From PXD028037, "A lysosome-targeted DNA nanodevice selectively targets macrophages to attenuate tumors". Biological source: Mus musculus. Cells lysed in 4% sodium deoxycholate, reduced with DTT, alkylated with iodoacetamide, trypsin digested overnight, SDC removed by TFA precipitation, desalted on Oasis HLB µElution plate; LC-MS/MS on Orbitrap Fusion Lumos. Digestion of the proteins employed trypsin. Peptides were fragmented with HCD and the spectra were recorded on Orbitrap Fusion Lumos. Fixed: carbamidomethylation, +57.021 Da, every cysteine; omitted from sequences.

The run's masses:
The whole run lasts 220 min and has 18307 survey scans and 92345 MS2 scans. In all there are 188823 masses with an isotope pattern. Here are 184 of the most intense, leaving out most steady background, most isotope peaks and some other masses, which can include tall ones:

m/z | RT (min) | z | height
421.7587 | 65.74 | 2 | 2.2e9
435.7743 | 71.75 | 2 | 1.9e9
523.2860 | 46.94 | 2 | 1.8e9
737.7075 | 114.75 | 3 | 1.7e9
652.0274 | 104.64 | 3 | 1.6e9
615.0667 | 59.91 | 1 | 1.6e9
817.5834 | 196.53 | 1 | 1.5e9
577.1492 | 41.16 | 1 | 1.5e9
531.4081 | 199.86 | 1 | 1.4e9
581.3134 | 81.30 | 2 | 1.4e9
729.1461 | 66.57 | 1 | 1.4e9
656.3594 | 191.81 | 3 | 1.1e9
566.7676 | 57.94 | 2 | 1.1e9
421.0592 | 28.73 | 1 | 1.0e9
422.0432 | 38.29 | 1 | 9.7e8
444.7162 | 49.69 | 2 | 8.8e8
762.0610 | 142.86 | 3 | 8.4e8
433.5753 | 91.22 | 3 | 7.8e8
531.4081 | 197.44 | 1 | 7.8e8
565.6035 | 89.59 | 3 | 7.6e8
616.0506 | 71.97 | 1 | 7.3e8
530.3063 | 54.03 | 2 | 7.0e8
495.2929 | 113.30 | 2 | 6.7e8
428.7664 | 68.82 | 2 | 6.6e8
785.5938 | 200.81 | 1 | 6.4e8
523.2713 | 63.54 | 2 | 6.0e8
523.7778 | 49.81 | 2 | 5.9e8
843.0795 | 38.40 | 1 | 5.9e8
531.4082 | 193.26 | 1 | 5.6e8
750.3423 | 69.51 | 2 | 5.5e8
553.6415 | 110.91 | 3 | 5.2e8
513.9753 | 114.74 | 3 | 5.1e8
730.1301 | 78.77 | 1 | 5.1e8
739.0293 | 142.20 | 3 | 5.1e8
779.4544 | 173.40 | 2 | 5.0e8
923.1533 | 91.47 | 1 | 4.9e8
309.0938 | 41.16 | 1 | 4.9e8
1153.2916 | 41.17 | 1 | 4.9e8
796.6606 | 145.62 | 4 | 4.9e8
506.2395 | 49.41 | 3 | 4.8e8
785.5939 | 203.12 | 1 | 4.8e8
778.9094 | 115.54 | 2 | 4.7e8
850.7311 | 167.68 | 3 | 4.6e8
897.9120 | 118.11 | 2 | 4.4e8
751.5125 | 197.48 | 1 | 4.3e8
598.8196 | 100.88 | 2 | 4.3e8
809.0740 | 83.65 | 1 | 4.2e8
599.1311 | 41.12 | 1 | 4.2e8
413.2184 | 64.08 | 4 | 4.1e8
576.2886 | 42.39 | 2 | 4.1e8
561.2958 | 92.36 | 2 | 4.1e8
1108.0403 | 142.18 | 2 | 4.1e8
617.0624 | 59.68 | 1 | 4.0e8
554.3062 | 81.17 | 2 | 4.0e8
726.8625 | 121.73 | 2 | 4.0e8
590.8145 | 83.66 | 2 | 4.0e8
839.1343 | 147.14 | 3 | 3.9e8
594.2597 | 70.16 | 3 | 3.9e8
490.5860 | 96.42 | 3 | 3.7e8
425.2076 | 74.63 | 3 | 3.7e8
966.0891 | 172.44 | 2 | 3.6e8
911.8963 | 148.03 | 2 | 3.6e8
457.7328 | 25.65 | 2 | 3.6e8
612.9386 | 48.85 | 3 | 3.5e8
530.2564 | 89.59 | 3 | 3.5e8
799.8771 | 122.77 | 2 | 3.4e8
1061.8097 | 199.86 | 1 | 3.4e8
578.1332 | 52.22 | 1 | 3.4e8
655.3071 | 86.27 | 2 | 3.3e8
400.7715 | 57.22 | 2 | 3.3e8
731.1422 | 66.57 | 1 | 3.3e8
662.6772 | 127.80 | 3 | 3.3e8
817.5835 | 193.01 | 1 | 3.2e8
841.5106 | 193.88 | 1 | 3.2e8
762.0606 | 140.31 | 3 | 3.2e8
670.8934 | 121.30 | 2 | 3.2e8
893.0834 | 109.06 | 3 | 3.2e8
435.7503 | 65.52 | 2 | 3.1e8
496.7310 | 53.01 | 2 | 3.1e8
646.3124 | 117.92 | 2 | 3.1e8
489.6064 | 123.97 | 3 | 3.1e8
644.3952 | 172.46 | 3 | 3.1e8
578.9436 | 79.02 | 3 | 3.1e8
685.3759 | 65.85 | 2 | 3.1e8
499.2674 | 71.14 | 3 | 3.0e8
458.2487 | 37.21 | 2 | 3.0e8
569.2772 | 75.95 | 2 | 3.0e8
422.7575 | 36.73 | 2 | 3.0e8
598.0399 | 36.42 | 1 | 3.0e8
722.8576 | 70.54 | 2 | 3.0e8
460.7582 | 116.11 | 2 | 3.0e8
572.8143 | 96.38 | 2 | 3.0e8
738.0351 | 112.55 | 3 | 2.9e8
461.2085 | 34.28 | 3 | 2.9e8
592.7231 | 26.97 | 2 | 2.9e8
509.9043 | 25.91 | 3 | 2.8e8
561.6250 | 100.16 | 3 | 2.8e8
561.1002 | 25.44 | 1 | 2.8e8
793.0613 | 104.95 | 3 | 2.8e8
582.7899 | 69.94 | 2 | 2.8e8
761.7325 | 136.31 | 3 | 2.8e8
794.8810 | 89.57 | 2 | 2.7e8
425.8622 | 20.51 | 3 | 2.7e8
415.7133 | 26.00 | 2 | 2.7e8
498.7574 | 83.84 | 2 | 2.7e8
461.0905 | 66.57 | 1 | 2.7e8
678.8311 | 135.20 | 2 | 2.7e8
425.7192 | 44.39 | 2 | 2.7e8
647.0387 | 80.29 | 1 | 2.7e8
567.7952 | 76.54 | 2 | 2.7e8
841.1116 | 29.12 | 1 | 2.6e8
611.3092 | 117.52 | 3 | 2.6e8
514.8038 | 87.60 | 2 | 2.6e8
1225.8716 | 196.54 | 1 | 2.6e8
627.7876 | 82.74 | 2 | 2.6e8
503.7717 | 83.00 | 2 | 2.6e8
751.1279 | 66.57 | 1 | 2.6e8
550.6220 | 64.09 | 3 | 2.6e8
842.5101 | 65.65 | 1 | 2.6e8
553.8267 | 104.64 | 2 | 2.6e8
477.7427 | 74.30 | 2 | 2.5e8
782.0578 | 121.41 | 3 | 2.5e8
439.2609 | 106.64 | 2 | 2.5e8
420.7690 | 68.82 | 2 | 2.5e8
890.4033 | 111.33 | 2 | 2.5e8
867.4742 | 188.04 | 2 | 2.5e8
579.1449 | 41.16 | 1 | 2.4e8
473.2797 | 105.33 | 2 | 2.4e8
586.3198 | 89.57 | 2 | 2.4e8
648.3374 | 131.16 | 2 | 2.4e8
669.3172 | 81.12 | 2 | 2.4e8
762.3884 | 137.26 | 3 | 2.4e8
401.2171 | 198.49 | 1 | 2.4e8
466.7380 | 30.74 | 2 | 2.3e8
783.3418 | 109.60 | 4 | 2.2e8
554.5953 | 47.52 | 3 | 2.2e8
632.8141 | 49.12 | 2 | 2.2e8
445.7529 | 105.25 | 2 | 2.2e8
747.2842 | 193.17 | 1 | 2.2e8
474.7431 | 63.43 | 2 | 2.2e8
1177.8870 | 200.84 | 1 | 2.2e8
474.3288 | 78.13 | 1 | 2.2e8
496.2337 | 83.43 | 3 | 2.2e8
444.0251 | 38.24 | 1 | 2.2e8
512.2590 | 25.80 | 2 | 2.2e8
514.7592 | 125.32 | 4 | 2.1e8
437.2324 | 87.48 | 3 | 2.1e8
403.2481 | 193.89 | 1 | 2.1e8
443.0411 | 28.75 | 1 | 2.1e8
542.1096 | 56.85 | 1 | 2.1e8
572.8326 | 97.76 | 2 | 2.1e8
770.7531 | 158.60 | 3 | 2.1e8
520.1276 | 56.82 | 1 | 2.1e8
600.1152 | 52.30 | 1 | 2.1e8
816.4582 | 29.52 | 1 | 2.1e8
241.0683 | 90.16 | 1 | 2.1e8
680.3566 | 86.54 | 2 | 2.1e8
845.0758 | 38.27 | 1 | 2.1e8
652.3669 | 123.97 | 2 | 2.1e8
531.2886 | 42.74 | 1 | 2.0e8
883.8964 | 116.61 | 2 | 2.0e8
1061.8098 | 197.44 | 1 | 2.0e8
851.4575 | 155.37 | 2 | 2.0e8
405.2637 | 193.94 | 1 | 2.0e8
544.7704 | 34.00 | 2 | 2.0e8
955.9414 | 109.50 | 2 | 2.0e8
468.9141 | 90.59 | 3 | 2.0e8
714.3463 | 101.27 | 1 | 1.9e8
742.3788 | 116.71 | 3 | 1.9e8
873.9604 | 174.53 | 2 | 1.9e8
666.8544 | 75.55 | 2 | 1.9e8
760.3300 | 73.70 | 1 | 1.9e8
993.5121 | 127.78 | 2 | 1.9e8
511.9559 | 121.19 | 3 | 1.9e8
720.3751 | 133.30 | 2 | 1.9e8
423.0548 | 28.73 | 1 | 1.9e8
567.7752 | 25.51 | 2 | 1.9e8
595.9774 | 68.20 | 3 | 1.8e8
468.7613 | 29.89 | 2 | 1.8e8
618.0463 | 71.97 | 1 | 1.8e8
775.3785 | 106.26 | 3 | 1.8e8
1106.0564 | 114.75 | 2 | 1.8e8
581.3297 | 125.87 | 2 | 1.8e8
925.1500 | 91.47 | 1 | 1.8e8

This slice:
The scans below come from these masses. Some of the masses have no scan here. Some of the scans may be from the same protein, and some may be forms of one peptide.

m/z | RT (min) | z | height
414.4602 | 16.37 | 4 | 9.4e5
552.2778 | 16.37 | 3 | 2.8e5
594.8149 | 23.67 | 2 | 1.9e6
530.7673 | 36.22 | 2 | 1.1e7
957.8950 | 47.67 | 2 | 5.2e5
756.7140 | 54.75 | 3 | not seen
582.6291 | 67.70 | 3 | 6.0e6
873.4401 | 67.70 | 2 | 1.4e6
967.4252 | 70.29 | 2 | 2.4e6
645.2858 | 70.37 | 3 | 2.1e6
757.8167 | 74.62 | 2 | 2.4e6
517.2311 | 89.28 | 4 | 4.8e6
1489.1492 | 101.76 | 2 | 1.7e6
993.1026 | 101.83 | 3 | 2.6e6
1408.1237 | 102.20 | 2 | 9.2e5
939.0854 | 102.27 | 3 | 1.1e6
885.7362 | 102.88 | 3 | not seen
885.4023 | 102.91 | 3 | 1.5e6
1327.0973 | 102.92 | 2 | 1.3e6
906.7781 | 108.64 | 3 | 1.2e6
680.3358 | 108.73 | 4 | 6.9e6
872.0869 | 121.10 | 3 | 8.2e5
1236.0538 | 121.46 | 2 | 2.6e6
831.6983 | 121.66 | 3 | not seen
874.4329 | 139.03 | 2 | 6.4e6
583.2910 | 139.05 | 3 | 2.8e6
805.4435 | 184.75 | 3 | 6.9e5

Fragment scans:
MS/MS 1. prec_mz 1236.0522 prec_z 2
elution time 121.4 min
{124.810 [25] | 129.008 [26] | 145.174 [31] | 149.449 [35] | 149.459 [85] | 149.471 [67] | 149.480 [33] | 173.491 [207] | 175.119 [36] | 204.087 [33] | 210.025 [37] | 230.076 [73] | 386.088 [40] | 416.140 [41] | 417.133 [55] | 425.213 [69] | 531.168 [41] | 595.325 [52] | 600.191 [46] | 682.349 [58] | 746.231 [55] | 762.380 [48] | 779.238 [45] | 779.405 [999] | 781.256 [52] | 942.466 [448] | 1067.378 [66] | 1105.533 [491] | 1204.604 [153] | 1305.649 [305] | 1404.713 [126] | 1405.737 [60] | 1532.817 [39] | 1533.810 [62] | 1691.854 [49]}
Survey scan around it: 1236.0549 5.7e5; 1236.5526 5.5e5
Peak labels: y1 at 175.119, y3 at 425.213, y5 at 595.325, y6 at 682.349, y7 at 779.405, y8 at 942.466, y9 at 1105.533, y10 at 1204.604, y11 at 1305.649, y12 at 1404.713, b2 at 230.076, b4 at 416.140, b5 at 531.168, b7 at 781.256, b10 at 1067.378, y7-NH3 at 762.380, b6-H2O at 600.191
Interpretation: NDGEDSYGTQVTVYYPSGLSYR - secure

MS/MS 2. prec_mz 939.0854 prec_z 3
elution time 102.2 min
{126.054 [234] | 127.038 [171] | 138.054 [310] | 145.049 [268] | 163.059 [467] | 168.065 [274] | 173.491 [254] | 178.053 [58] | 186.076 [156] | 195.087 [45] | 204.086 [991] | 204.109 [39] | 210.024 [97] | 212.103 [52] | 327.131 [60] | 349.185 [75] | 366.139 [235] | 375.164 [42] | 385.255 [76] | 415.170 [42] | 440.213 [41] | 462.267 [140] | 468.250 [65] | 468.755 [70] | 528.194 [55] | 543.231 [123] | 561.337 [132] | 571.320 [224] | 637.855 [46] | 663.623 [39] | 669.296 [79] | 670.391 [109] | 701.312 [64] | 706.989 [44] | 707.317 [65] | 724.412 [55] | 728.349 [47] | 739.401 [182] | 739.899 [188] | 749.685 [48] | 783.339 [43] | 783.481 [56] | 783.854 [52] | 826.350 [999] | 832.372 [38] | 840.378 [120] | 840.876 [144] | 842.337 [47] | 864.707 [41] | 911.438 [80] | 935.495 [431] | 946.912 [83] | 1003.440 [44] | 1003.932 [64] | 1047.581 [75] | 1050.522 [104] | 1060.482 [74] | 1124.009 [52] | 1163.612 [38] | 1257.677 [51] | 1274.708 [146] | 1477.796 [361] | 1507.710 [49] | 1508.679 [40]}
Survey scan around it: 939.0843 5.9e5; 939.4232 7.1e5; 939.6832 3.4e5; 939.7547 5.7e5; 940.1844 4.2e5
Peak labels: y3 at 385.255, y5 at 571.320, y6 at 670.391, y7 at 783.481, y9 at 1047.581, HexNAc fragment oxonium at 138.054, HexNAc-2H2O oxonium at 168.065, HexNAc-H2O oxonium at 186.076, HexNAc oxonium at 204.086, HexHexNAc oxonium at 366.139, Hex2HexNAc oxonium at 528.194, Y0²⁺ at 637.855, Y1²⁺ at 739.401, Y0 at 1274.708, Y1 at 1477.796, Y1²⁺ iso1 at 739.899
Interpretation: LN[+1540.5285]YTLVGEPLR - probable

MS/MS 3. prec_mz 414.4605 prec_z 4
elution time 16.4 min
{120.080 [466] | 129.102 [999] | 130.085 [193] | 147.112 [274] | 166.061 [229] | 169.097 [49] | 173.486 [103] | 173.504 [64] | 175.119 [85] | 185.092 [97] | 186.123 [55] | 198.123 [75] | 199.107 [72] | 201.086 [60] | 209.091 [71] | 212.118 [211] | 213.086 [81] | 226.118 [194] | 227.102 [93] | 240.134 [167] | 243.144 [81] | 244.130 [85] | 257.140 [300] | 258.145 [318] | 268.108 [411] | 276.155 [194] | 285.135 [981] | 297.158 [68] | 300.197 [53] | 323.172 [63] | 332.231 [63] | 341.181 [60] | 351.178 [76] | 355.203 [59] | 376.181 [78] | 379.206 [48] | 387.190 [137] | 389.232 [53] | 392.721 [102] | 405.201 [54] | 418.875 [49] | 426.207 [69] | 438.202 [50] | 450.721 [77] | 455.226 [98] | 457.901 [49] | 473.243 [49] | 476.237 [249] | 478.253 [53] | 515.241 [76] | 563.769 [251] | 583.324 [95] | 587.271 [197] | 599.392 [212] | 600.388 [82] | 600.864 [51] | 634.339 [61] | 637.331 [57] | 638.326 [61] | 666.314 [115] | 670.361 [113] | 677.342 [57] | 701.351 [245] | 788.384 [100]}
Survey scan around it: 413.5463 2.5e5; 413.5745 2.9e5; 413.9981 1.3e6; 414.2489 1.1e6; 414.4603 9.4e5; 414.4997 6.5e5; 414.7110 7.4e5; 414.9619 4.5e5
Peak labels: y1 at 147.112, y2 at 276.155, y3 at 405.201, y4 at 476.237, y6 at 701.351, y6²⁺ at 351.178, y7 at 788.384, y11²⁺ at 637.331, b2 at 285.135, y1-H2O at 129.102, y1-NH3 at 130.085, y2-H2O at 258.145, y3-H2O at 387.190, y5-NH3 at 587.271, y12-NH3²⁺ at 677.342, a2 at 257.140, internal-SP at 185.092, internal-PQ-CO at 198.123, internal-AE at 201.086, internal-PD at 213.086, internal-PQ at 226.118, internal-KN at 243.144, internal-DK at 244.130, internal-PQA at 297.158, internal-PDK at 341.181, internal-PDKN at 455.226, internal-PDKNK at 583.324, immonium F at 120.080
Interpretation: FHPDKNKSPQAEEK - secure

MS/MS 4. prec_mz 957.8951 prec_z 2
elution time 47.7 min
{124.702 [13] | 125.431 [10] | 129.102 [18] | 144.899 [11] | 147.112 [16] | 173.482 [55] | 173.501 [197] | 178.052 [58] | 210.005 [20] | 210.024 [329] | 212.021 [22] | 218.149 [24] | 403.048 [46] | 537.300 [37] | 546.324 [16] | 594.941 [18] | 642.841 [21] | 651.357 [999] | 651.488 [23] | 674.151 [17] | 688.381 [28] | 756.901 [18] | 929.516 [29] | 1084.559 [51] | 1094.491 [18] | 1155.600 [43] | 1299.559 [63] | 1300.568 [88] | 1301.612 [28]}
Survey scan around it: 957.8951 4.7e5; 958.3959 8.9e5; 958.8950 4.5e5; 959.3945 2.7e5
Peak labels: nothing assigned
Interpretation: not identified

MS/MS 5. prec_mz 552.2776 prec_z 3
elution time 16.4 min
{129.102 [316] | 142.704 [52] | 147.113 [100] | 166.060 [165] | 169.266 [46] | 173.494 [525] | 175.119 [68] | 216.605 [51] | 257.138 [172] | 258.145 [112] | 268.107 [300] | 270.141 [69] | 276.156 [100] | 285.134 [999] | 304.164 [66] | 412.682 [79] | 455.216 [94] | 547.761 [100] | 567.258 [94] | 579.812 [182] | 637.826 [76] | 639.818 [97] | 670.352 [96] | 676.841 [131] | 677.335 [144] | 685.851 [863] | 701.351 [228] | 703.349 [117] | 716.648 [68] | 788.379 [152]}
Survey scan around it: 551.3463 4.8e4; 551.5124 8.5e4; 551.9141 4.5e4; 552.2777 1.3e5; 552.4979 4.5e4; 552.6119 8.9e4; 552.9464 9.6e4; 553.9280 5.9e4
Same neutral mass as scan 3, in a different charge state and at about the same time. Recurring here: scan 3's b2, y1, y2, y6 and y7.
Peak labels: y1 at 147.113, y2 at 276.156, y6 at 701.351, y7 at 788.379, y10²⁺ at 579.812, y12²⁺ at 685.851, b2 at 285.134, y1-H2O at 129.102, y2-H2O at 258.145, y12-H2O²⁺ at 676.841, y12-NH3²⁺ at 677.335, a2 at 257.138, internal-PDKNKS at 670.352
Interpretation: FHPDKNKSPQAEEK - probable

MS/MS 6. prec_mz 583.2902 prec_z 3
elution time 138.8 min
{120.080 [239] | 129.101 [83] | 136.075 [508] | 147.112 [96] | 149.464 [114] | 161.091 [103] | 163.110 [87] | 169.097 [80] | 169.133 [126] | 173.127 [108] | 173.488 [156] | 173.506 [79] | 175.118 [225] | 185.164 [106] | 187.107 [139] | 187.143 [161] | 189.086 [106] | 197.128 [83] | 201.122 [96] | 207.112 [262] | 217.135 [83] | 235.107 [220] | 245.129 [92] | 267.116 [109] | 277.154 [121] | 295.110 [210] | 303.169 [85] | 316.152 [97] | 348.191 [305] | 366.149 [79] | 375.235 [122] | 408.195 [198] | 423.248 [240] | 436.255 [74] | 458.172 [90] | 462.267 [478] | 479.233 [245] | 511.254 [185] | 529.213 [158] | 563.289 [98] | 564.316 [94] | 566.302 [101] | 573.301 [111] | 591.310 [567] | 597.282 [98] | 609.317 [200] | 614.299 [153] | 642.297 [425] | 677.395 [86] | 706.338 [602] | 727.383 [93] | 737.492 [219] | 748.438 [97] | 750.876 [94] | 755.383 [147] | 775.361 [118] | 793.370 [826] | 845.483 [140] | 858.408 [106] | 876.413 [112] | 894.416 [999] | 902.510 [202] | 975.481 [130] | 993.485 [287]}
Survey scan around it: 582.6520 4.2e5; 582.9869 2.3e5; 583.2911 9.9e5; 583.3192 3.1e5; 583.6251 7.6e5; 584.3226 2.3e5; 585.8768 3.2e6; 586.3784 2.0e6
Peak labels: y1 at 175.118, y3 at 375.235, y4 at 462.267, y5 at 591.310, y6 at 706.338, y7 at 793.370, y8 at 894.416, y9 at 993.485, b2 at 235.107, b3 at 348.191, b4 at 511.254, b5 at 642.297, b6 at 755.383, y5-H2O at 573.301, y7-H2O at 775.361, y8-H2O at 876.413, y9-H2O at 975.481, a2 at 207.112, a5 at 614.299, a6 at 727.383, internal-TS-CO at 161.091, internal-VT-CO at 173.127, internal-TS at 189.086, internal-VT at 201.122, internal-MI-CO at 217.135, internal-MI at 245.129, internal-YM-CO at 267.116, internal-IY at 277.154, internal-YM at 295.110, internal-IYM at 408.195, internal-AIYM at 479.233, immonium Y at 136.075
Interpretation: YAIYMIVTSDESSIR - secure

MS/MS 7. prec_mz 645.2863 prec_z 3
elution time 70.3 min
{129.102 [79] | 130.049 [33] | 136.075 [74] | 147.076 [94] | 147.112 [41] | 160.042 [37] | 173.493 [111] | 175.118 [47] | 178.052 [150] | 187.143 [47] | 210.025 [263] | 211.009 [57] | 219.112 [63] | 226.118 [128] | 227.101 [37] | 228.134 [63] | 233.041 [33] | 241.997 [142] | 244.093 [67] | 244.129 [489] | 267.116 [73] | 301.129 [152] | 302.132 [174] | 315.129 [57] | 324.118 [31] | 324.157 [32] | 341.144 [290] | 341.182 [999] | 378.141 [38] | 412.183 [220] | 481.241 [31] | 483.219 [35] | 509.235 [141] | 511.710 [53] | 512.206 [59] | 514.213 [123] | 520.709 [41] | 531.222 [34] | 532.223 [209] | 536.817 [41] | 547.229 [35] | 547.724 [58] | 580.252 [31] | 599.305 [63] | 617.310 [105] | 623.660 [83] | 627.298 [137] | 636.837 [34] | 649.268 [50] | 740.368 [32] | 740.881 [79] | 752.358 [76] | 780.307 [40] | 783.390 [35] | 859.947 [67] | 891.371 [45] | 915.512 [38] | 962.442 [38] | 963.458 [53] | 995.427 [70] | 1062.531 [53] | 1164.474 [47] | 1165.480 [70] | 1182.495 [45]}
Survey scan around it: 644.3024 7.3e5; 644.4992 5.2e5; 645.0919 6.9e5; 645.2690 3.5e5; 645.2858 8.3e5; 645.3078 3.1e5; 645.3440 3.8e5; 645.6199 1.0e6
Peak labels: y1 at 147.076, y2 at 244.129, y3 at 341.182, y7 at 752.358, b8²⁺ at 520.709, b10 at 1182.495, y1-NH3 at 130.049, y2-H2O at 226.118, y2-NH3 at 227.101, y3-NH3 at 324.157, y5-H2O at 509.235, b5-NH3 at 649.268, b6-NH3 at 780.307, b8-H2O²⁺ at 511.710, b8-NH3²⁺ at 512.206, b9-H2O²⁺ at 547.229, b9-NH3²⁺ at 547.724, b10-H2O at 1164.474, b10-NH3 at 1165.480, internal-NEA at 315.129, internal-PQD at 341.144, internal-APQD at 412.183, immonium Y at 136.075
Interpretation: QYKDMMNEAAPQDAPPQ - probable

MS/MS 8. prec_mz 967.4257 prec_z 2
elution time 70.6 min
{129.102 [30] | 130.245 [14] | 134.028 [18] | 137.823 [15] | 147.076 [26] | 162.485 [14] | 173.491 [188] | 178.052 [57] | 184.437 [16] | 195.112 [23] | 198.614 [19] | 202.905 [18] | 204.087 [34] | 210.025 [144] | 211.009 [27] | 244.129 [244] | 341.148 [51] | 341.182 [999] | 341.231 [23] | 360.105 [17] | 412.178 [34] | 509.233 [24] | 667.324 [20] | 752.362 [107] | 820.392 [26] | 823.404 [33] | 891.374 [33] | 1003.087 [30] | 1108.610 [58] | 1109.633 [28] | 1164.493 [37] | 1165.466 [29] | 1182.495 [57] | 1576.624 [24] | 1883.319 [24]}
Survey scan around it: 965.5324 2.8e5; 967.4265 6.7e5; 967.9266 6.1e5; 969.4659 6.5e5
The same neutral mass as scan 7, at another charge and at about the same time. Shared peaks include that scan's b10, y1, y2, y3 and y7.
Peak labels: y1 at 147.076, y2 at 244.129, y3 at 341.182, y7 at 752.362, y8 at 823.404, b10 at 1182.495, y5-H2O at 509.233, b10-H2O at 1164.493, b10-NH3 at 1165.466, b14-NH3 at 1576.624, internal-PP at 195.112, internal-PQD at 341.148
Interpretation: QYKDMMNEAAPQDAPPQ - probable

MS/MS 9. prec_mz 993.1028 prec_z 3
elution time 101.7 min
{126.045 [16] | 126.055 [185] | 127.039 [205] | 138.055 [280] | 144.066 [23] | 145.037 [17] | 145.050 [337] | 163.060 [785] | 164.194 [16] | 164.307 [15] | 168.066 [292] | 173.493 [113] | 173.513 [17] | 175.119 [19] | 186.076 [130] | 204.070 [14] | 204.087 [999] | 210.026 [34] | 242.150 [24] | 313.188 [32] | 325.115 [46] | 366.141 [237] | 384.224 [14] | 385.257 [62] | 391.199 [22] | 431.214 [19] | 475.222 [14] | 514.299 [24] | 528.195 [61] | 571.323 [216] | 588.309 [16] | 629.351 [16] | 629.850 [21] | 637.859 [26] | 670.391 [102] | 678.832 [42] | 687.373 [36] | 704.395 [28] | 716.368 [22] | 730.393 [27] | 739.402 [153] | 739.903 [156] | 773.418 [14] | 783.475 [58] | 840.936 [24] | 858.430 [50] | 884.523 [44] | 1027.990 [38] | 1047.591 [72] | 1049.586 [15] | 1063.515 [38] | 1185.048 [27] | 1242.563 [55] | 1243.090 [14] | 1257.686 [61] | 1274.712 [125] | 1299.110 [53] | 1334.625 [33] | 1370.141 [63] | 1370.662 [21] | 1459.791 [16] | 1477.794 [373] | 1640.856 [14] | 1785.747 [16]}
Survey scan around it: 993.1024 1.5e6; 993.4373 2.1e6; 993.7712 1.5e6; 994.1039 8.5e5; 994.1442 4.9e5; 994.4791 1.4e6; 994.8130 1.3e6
Peak labels: y1 at 175.119, y3 at 385.257, y4 at 514.299, y5 at 571.323, y6 at 670.391, y7 at 783.475, y8 at 884.523, y9 at 1047.591, b3 at 391.199, b6 at 704.395, b4-NH3 at 475.222, b5-NH3 at 588.309, b6-NH3 at 687.373, HexNAc fragment oxonium at 138.055, HexNAc fragment oxonium at 144.066, HexNAc-2H2O oxonium at 168.066, HexNAc-H2O oxonium at 186.076, HexNAc oxonium at 204.087, HexHexNAc oxonium at 366.141, Hex2HexNAc oxonium at 528.195, Y0²⁺ at 637.859, Y1²⁺ at 739.402, Y2²⁺ at 840.936, Y0 at 1274.712, Y1 at 1477.794, Y1²⁺ iso1 at 739.903
Interpretation: LN[+1702.5813]YTLVGEPLR - probable

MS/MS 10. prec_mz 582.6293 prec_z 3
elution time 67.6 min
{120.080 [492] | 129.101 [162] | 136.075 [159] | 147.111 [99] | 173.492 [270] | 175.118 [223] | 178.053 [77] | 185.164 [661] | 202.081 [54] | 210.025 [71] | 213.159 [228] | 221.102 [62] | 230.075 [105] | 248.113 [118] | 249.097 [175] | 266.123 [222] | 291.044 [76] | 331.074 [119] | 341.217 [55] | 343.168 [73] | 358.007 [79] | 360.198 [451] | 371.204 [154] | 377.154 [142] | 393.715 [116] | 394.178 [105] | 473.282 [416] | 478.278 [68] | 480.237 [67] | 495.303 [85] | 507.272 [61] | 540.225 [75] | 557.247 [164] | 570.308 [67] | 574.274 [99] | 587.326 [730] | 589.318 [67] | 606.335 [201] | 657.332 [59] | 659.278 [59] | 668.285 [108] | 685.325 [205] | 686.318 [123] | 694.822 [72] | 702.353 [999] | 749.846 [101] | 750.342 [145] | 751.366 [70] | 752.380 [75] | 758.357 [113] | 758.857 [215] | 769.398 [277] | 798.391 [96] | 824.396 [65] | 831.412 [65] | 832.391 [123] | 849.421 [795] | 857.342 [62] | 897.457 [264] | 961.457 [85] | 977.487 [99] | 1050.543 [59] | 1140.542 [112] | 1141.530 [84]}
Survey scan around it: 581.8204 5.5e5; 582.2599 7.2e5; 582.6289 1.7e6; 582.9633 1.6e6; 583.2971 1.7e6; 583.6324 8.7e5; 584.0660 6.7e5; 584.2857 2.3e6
Peak labels: y1 at 175.118, y3 at 360.198, y4 at 473.282, y5 at 587.326, y6 at 702.353, y7 at 849.421, y8 at 977.487, y9 at 1140.542, b2 at 213.159, b3 at 341.217, b4 at 478.278, b5 at 606.335, b6 at 769.398, b7 at 897.457, y6-NH3 at 685.325, y7-NH3 at 832.391, y11-NH3²⁺ at 694.822, a2 at 185.164, internal-N[+0.9840]N-CO at 202.081, internal-N[+0.9840]N at 230.075, internal-QH at 266.123, internal-QHQY at 557.247, immonium F at 120.080, immonium Y at 136.075
Interpretation: VIQHQYQFN[+0.9840]NLGQR - probable

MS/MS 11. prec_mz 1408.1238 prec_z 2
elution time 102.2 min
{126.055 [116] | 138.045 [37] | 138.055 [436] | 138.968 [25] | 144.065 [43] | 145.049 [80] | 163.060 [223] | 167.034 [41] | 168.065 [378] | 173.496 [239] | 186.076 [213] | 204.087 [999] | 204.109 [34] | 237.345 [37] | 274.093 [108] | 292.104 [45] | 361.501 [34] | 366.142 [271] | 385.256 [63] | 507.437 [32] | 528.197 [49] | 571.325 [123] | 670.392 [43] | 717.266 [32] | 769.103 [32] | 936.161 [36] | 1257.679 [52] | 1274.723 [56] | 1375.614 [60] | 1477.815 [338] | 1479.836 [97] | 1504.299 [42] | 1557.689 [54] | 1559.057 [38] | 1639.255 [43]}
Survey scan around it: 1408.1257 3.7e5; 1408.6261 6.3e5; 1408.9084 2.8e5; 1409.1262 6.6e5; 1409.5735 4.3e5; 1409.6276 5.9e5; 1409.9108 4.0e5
Peak labels: y3 at 385.256, y5 at 571.325, y6 at 670.392, HexNAc fragment oxonium at 138.055, HexNAc fragment oxonium at 144.065, HexNAc-2H2O oxonium at 168.065, HexNAc-H2O oxonium at 186.076, HexNAc oxonium at 204.087, HexHexNAc oxonium at 366.142, Hex2HexNAc oxonium at 528.197, Y0 at 1274.723, Y1 at 1477.815
Interpretation: LNYTLVGEPLR plus an N-glycan near 1541 Da; its composition is open - probable

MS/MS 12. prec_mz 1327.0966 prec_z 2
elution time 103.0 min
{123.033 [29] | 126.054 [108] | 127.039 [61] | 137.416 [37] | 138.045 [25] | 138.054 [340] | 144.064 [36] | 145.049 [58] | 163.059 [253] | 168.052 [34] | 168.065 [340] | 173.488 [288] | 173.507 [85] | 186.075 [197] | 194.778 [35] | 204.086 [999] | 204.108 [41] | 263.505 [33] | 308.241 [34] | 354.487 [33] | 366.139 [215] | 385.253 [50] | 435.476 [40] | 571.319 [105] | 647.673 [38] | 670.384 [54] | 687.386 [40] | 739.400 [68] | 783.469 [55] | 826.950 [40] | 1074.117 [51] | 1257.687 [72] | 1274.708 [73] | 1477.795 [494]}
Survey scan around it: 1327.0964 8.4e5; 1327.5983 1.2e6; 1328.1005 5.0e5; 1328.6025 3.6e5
Peak labels: y3 at 385.253, y5 at 571.319, y6 at 670.384, y7 at 783.469, HexNAc fragment oxonium at 138.054, HexNAc fragment oxonium at 144.064, HexNAc-2H2O oxonium at 168.065, HexNAc-H2O oxonium at 186.075, HexNAc oxonium at 204.086, HexHexNAc oxonium at 366.139, Y1²⁺ at 739.400, Y0 at 1274.708, Y1 at 1477.795
Interpretation: LN[+1378.4757]YTLVGEPLR - probable

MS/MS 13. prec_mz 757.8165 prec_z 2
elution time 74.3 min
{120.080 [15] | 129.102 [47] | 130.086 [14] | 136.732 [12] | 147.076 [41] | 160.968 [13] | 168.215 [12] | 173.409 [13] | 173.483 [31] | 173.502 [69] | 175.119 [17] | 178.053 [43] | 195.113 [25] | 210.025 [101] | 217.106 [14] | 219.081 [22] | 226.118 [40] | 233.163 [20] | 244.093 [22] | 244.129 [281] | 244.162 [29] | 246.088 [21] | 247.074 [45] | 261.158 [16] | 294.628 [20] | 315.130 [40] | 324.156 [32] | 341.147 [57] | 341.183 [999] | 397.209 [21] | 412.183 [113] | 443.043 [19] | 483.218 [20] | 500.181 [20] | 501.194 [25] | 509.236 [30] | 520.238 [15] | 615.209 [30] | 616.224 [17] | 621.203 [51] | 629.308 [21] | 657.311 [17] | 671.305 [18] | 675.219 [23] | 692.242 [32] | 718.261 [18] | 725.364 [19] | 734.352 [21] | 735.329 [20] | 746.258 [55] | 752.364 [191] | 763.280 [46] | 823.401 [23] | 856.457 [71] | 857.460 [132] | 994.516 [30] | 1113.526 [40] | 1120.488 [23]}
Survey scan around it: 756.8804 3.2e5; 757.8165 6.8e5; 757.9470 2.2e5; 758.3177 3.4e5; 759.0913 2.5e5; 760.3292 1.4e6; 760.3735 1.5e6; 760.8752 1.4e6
Against scan 8, the neutral mass is about 419.22 Da lighter. Recurring here: scan 8's y1, y2, y3, y7 and y8. Shifted by that mass: scan 8's b10 to 763.280 (b7 here).
Peak labels: y1 at 147.076, y2 at 244.129, y3 at 341.183, y7 at 752.364, y8 at 823.401, b2 at 247.074, b5 at 621.203, b6 at 692.242, b7 at 763.280, y2-H2O at 226.118, y3-NH3 at 324.156, y5-H2O at 509.236, y7-H2O at 734.352, y7-NH3 at 735.329, y11-NH3 at 1120.488, b6-NH3 at 675.219, b7-NH3 at 746.258, a2 at 219.081, internal-PP at 195.113, internal-NE at 244.093, internal-NEA at 315.130, internal-PQD at 341.147, internal-APQD at 412.183
Interpretation: DMMNEAAPQDAPPQ - secure

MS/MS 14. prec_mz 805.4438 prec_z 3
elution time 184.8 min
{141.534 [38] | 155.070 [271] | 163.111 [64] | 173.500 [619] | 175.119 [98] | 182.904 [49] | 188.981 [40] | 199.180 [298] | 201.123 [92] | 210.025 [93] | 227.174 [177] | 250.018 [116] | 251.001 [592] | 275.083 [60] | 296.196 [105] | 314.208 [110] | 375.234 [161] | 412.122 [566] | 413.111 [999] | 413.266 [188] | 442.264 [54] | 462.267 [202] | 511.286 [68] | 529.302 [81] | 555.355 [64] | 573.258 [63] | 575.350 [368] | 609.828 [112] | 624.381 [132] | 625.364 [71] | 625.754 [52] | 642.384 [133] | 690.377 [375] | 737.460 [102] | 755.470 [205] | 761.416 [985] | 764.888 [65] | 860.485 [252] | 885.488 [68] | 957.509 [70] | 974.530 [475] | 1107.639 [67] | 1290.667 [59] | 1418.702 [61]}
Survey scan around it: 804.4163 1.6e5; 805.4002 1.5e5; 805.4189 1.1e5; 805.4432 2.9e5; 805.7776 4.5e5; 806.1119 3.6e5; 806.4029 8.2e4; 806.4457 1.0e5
Peak labels: y1 at 175.119, y3 at 375.234, y4 at 462.267, y5 at 575.350, y6 at 690.377, y7 at 761.416, y8 at 860.485, y9 at 974.530, y13 at 1418.702, b2 at 227.174, b3 at 314.208, b6 at 642.384, b7 at 755.470, y9-NH3 at 957.509, y14-H2O²⁺ at 764.888, b3-H2O at 296.196, b6-NH3 at 625.364, b7-H2O at 737.460, b10-H2O at 1107.639, a2 at 199.180, internal-IS at 201.123, internal-LSQL at 442.264
Interpretation: IISLSQLLQEDSLNVADLSSLR - secure

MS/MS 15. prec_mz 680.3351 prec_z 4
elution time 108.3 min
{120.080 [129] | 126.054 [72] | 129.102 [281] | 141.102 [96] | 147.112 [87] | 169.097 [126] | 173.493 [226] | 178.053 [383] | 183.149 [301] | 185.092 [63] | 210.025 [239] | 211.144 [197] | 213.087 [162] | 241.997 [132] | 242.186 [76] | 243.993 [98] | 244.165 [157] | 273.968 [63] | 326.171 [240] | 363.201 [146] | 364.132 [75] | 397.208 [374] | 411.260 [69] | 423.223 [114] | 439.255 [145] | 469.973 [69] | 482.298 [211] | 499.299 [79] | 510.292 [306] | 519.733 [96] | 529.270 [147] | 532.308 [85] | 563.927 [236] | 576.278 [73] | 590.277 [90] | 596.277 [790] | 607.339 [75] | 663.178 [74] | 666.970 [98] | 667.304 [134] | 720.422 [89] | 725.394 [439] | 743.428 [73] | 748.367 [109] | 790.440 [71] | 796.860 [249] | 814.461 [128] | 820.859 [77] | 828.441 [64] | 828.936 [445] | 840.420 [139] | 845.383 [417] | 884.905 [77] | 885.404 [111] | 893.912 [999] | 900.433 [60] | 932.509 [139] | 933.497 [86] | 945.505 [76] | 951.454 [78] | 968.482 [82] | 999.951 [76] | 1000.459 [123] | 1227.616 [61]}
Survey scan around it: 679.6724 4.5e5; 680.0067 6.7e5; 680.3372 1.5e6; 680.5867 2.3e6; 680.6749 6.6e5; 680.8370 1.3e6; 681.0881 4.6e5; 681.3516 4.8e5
Peak labels: y1 at 147.112, y4 at 532.308, y13²⁺ at 796.860, y14²⁺ at 845.383, y14³⁺ at 563.927, y15²⁺ at 893.912, y15³⁺ at 596.277, y17²⁺ at 999.951, y17³⁺ at 666.970, b2 at 169.097, b4 at 397.208, b5 at 510.292, b6 at 607.339, b7 at 720.422, b9 at 932.509, y1-H2O at 129.102, y15-H2O²⁺ at 884.905, y15-NH3²⁺ at 885.404, a2 at 141.102, a5 at 482.298, internal-PL-CO at 183.149, internal-PD-CO at 185.092, internal-PL at 211.144, internal-PD at 213.087, internal-PLD at 326.171, internal-PIPD at 423.223, internal-PLDI at 439.255, y17³⁺ iso1 at 667.304, y17²⁺ iso1 at 1000.459
Interpretation: APLDIPIPDPPPKDDEMETDKQEK - probable

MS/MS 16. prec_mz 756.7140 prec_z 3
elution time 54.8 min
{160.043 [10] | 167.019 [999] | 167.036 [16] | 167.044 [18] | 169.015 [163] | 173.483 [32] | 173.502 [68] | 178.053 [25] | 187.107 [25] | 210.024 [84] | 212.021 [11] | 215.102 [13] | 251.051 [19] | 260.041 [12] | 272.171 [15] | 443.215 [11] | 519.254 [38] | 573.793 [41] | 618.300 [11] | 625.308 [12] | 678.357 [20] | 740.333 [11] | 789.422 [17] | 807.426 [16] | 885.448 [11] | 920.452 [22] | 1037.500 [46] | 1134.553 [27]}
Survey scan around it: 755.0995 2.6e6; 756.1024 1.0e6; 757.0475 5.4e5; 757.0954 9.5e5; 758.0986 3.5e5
Peak labels: y2 at 272.171, y5 at 625.308, y6 at 740.333, y9 at 1037.500, y9²⁺ at 519.254, y11²⁺ at 618.300, b7 at 807.426, b7-H2O at 789.422
Interpretation: EVEHAKIPEPTPTVDSHEPR - probable

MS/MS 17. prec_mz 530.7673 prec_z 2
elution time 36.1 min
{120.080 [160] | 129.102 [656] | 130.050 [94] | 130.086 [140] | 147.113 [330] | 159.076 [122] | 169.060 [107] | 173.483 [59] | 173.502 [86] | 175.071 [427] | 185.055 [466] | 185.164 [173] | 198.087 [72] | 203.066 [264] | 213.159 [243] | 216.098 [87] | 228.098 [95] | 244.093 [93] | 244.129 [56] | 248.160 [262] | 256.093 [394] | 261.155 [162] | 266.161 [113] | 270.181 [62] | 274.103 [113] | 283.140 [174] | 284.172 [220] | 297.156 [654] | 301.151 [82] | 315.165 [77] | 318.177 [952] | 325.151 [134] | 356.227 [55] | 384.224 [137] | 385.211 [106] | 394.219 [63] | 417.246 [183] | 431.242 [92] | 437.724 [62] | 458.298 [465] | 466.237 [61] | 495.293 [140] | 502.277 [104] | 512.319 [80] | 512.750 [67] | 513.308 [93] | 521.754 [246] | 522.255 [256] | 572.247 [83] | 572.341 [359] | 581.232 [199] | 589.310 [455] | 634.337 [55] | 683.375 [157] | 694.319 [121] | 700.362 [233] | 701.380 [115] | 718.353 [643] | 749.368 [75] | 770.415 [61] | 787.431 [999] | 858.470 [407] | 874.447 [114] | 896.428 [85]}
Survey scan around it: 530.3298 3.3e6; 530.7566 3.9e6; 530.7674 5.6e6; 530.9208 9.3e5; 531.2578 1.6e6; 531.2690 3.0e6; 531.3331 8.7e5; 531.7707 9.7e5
Peak labels: y1 at 147.113, y2 at 248.160, y4 at 458.298, y5 at 572.341, y7 at 787.431, y7²⁺ at 394.219, y8 at 858.470, b2 at 203.066, b3 at 274.103, y1-H2O at 129.102, y1-NH3 at 130.086, y6-NH3 at 683.375, y7-NH3 at 770.415, y7-H2O²⁺ at 385.211, b2-H2O at 185.055, b3-H2O at 256.093, a2 at 175.071, precursor-NH3²⁺ at 522.255, internal-SA at 159.076, internal-SQ-H2O at 198.087, internal-SQ at 216.098
Interpretation: DSASQNPLTK - secure
Probable second peptide in the scan: EGGVESAFHK (2+), giving b3 at 244.093, y2 at 284.172, y3 at 431.242, y4 at 502.277, y5 at 589.310, y6 at 718.353, y8 at 874.447

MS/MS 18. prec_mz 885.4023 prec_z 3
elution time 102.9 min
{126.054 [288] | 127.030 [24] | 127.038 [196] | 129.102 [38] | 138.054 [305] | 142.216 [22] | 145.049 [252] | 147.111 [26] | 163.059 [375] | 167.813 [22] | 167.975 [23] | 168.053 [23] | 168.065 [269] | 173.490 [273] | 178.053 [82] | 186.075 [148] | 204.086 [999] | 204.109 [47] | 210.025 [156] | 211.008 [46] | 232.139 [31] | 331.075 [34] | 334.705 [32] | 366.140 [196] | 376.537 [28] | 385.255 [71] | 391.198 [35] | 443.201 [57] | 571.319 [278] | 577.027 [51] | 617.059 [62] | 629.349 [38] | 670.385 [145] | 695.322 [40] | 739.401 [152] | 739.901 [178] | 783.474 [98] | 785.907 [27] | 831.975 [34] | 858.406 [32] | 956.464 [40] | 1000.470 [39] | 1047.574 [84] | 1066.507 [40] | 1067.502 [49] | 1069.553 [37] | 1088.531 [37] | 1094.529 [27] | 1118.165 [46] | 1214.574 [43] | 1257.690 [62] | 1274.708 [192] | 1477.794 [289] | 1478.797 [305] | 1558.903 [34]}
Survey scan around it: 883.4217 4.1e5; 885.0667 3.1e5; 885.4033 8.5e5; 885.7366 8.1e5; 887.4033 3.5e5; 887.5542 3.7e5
Peak labels: y3 at 385.255, y5 at 571.319, y6 at 670.385, y7 at 783.474, y9 at 1047.574, b3 at 391.198, HexNAc fragment oxonium at 138.054, HexNAc-2H2O oxonium at 168.065, HexNAc-H2O oxonium at 186.075, HexNAc oxonium at 204.086, HexHexNAc oxonium at 366.140, Y1²⁺ at 739.401, Y0 at 1274.708, Y1 at 1477.794, Y1²⁺ iso1 at 739.901, Y1 iso1 at 1478.797
Interpretation: LN[+1378.4757]YTLVGEPLR with an M+1 precursor - probable

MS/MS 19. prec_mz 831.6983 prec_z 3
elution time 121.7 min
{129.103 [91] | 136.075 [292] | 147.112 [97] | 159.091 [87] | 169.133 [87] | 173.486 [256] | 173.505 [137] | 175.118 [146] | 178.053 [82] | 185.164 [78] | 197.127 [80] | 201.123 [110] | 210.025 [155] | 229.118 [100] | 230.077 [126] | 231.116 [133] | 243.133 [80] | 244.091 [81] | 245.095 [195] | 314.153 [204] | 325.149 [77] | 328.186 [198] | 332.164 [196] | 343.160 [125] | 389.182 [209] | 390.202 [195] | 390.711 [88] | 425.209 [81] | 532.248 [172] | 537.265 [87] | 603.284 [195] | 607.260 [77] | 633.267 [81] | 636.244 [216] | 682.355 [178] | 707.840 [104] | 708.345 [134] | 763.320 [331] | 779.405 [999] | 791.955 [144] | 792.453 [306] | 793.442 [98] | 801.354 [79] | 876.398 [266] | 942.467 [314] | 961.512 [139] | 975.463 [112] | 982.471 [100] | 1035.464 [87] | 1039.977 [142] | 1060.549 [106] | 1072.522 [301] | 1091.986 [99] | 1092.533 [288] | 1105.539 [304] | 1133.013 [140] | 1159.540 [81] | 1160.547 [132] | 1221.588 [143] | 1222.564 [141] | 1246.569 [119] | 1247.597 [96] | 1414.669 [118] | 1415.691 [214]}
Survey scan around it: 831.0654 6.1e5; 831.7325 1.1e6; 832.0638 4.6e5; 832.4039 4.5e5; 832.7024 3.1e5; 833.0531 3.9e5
Peak labels: y1 at 175.118, y3 at 425.209, y6 at 682.355, y7 at 779.405, y7²⁺ at 390.202, y8 at 942.467, y9 at 1105.539, b2 at 230.077, immonium Y at 136.075
Interpretation: NDGEDSYGTQVTVYYPSGLSYR with a sodium ion in place of a proton (+21.982 Da); the site is not settled - uncertain

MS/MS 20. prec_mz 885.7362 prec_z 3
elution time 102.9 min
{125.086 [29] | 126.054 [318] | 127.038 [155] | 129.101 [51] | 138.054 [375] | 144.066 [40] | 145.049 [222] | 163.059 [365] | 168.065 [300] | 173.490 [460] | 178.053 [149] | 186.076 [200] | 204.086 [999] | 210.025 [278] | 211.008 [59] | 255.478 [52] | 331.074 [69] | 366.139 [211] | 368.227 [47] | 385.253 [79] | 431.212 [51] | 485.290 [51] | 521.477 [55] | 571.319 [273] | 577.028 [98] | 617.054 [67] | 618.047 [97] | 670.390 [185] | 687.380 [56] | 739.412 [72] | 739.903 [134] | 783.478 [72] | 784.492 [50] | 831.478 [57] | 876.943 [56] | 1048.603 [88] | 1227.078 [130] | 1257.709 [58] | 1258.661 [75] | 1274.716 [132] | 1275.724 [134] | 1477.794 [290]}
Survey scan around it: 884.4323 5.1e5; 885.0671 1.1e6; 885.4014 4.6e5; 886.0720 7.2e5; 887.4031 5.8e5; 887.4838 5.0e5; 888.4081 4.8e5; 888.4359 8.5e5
Peak labels: y3 at 385.253, y5 at 571.319, y6 at 670.390, y7 at 783.478, y3-NH3 at 368.227, b6-NH3 at 687.380, HexNAc fragment oxonium at 138.054, HexNAc fragment oxonium at 144.066, HexNAc-2H2O oxonium at 168.065, HexNAc-H2O oxonium at 186.076, HexNAc oxonium at 204.086, HexHexNAc oxonium at 366.139, Y1²⁺ at 739.412, Y0 at 1274.716, Y1 at 1477.794, Y0 iso1 at 1275.724
Interpretation: LN[+1378.4757]YTLVGEPLR with an M+2 precursor - probable

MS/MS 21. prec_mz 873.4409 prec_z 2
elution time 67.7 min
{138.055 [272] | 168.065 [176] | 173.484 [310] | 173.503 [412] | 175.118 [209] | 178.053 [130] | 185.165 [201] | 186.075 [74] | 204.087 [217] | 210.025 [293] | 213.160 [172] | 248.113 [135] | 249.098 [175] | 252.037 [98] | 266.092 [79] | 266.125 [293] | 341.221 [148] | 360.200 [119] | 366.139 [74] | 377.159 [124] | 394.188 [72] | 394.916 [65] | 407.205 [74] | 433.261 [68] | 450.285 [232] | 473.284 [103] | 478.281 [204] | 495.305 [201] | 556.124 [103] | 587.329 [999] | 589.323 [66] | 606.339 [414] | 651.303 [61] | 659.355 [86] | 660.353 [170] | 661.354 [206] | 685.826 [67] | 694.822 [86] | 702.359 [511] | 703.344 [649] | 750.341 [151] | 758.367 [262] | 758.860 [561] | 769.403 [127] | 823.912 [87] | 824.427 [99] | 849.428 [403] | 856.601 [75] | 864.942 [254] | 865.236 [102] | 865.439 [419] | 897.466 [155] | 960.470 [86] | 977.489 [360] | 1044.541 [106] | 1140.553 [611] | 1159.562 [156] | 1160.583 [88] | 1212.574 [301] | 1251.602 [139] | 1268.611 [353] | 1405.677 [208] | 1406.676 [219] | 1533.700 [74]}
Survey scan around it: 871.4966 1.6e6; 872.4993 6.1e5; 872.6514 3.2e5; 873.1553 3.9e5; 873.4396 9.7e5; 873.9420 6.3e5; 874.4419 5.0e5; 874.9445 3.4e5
Same neutral mass as scan 10, at another charge and at about the same time. Shared peaks include scan 10's y1, y3, y4, y5, y6, y7, y8 and y9.
Peak labels: y1 at 175.118, y3 at 360.200, y4 at 473.284, y5 at 587.329, y6 at 702.359, y7 at 849.428, y8 at 977.489, y9 at 1140.553, y10 at 1268.611, y11 at 1405.677, y11²⁺ at 703.344, y13²⁺ at 823.912, b2 at 213.160, b3 at 341.221, b4 at 478.281, b5 at 606.339, b6 at 769.403, b7 at 897.466, b8 at 1044.541, b9 at 1159.562, y8-NH3 at 960.470, y11-NH3²⁺ at 694.822, y12-NH3²⁺ at 758.860, a2 at 185.165, a4 at 450.285, precursor-NH3²⁺ at 864.942, internal-QH at 266.125, internal-QHQ at 394.188, precursor-NH3²⁺ iso1 at 865.439, y11 iso1 at 1406.676
Interpretation: VIQHQYQFN[+0.9840]NLGQR - secure

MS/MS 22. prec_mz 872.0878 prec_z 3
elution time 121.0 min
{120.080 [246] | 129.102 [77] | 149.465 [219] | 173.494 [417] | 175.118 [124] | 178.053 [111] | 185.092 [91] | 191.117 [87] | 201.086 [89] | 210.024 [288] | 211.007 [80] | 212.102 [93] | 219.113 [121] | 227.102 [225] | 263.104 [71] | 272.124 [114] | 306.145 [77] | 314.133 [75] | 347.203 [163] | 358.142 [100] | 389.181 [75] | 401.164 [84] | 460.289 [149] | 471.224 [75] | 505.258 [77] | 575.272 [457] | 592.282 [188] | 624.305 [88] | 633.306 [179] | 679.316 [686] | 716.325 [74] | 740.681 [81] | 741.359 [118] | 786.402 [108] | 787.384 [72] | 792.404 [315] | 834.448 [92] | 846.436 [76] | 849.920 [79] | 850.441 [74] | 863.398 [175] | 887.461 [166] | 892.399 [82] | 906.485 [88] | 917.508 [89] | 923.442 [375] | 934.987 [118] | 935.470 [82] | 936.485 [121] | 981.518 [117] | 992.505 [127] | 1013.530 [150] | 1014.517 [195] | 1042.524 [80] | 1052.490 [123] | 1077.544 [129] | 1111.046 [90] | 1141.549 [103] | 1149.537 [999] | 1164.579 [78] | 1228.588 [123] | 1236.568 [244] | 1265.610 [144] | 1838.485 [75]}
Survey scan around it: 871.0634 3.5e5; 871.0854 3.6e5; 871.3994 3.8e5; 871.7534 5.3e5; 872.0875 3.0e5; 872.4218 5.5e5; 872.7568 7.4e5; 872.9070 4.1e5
Peak labels: y1 at 175.118, y4 at 505.258, y5 at 592.282, y6 at 679.316, y7 at 792.404, y8 at 923.442, y9 at 1052.490, y10 at 1149.537, y10²⁺ at 575.272, y11 at 1236.568, b2 at 219.113, b3 at 306.145, b9 at 936.485, b12 at 1265.610, b12²⁺ at 633.306, b4-H2O at 389.181, b12-H2O²⁺ at 624.305, a2 at 191.117, internal-SP at 185.092, internal-EA at 201.086, internal-PE at 227.102, internal-SPE at 314.133, internal-PEM at 358.142, immonium F at 120.080
Interpretation: AFSTSVSKQEAELSPEMISSGSWR - secure
Probable second peptide in the scan: LGTDESCFNM[+15.9949]ILATR (2+), giving y3 at 347.203, y4 at 460.289, y7 at 834.448, y8 at 981.518, y9 at 1141.549, y10 at 1228.588

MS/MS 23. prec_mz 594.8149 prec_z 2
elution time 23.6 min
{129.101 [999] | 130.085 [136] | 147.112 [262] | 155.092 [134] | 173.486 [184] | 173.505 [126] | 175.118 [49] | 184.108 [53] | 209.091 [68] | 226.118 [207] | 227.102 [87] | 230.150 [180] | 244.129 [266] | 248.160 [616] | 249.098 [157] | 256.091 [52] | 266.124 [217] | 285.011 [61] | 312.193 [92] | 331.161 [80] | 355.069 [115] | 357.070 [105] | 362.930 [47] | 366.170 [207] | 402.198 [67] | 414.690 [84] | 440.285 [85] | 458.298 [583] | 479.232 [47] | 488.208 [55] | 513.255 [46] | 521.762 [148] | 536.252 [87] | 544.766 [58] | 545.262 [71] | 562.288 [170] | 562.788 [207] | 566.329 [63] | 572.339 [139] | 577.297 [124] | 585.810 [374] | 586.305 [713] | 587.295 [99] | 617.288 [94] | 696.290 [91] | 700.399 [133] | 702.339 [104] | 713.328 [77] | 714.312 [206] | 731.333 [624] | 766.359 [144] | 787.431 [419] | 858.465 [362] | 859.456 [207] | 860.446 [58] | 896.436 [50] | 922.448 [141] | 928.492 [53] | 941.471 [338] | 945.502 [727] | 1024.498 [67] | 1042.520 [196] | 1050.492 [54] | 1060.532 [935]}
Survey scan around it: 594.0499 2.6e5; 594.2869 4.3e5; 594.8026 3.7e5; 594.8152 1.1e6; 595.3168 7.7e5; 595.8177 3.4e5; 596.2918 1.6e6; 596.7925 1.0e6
Compared with scan 17, the neutral mass is about 128.10 Da heavier. Recurring here: scan 17's y1, y2, y4, y5, y7 and y8. Moved by the same mass: that scan's b2 to 331.161 (b3 here), b3 to 402.198 (b4 here).
Peak labels: y1 at 147.112, y2 at 248.160, y4 at 458.298, y5 at 572.339, y6 at 700.399, y7 at 787.431, y8 at 858.465, y9 at 945.502, y10 at 1060.532, b2 at 244.129, b3 at 331.161, b4 at 402.198, b6 at 617.288, b7 at 731.333, b7²⁺ at 366.170, b8²⁺ at 414.690, b9 at 941.471, b10 at 1042.520, b10²⁺ at 521.762, y1-H2O at 129.101, y1-NH3 at 130.085, y2-H2O at 230.150, y4-H2O at 440.285, b2-H2O at 226.118, b2-NH3 at 227.102, b7-H2O at 713.328, b7-NH3 at 714.312, b10-H2O at 1024.498, b10-NH3²⁺ at 513.255, precursor-H2O²⁺ at 585.810, precursor-NH3²⁺ at 586.305, internal-PLT at 312.193
Interpretation: KDSASQNPLTK - secure

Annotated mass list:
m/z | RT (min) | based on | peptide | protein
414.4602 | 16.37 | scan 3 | FHPDKNKSPQAEEK | Dnajb4
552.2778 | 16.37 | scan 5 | FHPDKNKSPQAEEK | Dnajb4
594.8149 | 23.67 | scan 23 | KDSASQNPLTK | Itgam
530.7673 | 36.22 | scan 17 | DSASQNPLTK | Itgam
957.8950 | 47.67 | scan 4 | unknown | -
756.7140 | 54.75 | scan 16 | EVEHAKIPEPTPTVDSHEPR | Jpt2
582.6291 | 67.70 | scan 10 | VIQHQYQFN[+0.9840]NLGQR | Itgam
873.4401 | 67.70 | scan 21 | VIQHQYQFN[+0.9840]NLGQR | Itgam
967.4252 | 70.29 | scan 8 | QYKDMMNEAAPQDAPPQ | Itgam
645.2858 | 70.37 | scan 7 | QYKDMMNEAAPQDAPPQ | Itgam
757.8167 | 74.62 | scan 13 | DMMNEAAPQDAPPQ | Itgam
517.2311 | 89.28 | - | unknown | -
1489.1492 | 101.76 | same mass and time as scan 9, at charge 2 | LN[+1702.5813]YTLVGEPLR | Itgam
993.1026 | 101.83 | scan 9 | LN[+1702.5813]YTLVGEPLR | Itgam
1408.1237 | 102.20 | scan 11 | LNYTLVGEPLR carrying about 1541 Da of N-glycan of unsettled composition | Itgam
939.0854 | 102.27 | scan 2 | LN[+1540.5285]YTLVGEPLR | Itgam
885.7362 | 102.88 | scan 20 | LN[+1378.4757]YTLVGEPLR with an M+2 precursor | Itgam
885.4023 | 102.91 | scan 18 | LN[+1378.4757]YTLVGEPLR with an M+1 precursor | Itgam
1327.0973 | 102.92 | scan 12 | LN[+1378.4757]YTLVGEPLR | Itgam
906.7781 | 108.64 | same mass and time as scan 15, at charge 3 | APLDIPIPDPPPKDDEMETDKQEK | Psme2
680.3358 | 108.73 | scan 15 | APLDIPIPDPPPKDDEMETDKQEK | Psme2
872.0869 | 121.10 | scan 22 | AFSTSVSKQEAELSPEMISSGSWR | Farsa
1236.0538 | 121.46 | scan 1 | NDGEDSYGTQVTVYYPSGLSYR | Itgam
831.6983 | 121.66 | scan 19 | NDGEDSYGTQVTVYYPSGLSYR with a sodium ion in place of a proton (+21.982 Da); the site is not settled (only a guess) | Itgam, if the peptide is right
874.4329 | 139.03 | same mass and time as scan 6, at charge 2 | YAIYMIVTSDESSIR | Itgam
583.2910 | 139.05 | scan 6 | YAIYMIVTSDESSIR | Itgam
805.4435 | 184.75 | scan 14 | IISLSQLLQEDSLNVADLSSLR | Psme2

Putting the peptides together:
- Scans 1, 2, 6, 7, 8, 9, 10, 11, 12, 13, 17, 18, 20, 21 and 23: 8 peptides of Integrin alpha-M (Itgam, P05555). These scans cover residues 733-743, 808-840, 924-938, 951-964 and 1137-1153 of its 1153 residues. Scan 19 may belong here too.
- Scans 14 and 15: 2 peptides of Proteasome activator complex subunit 2 (Psme2, P97372). These scans cover residues 40-85 of its 239 residues.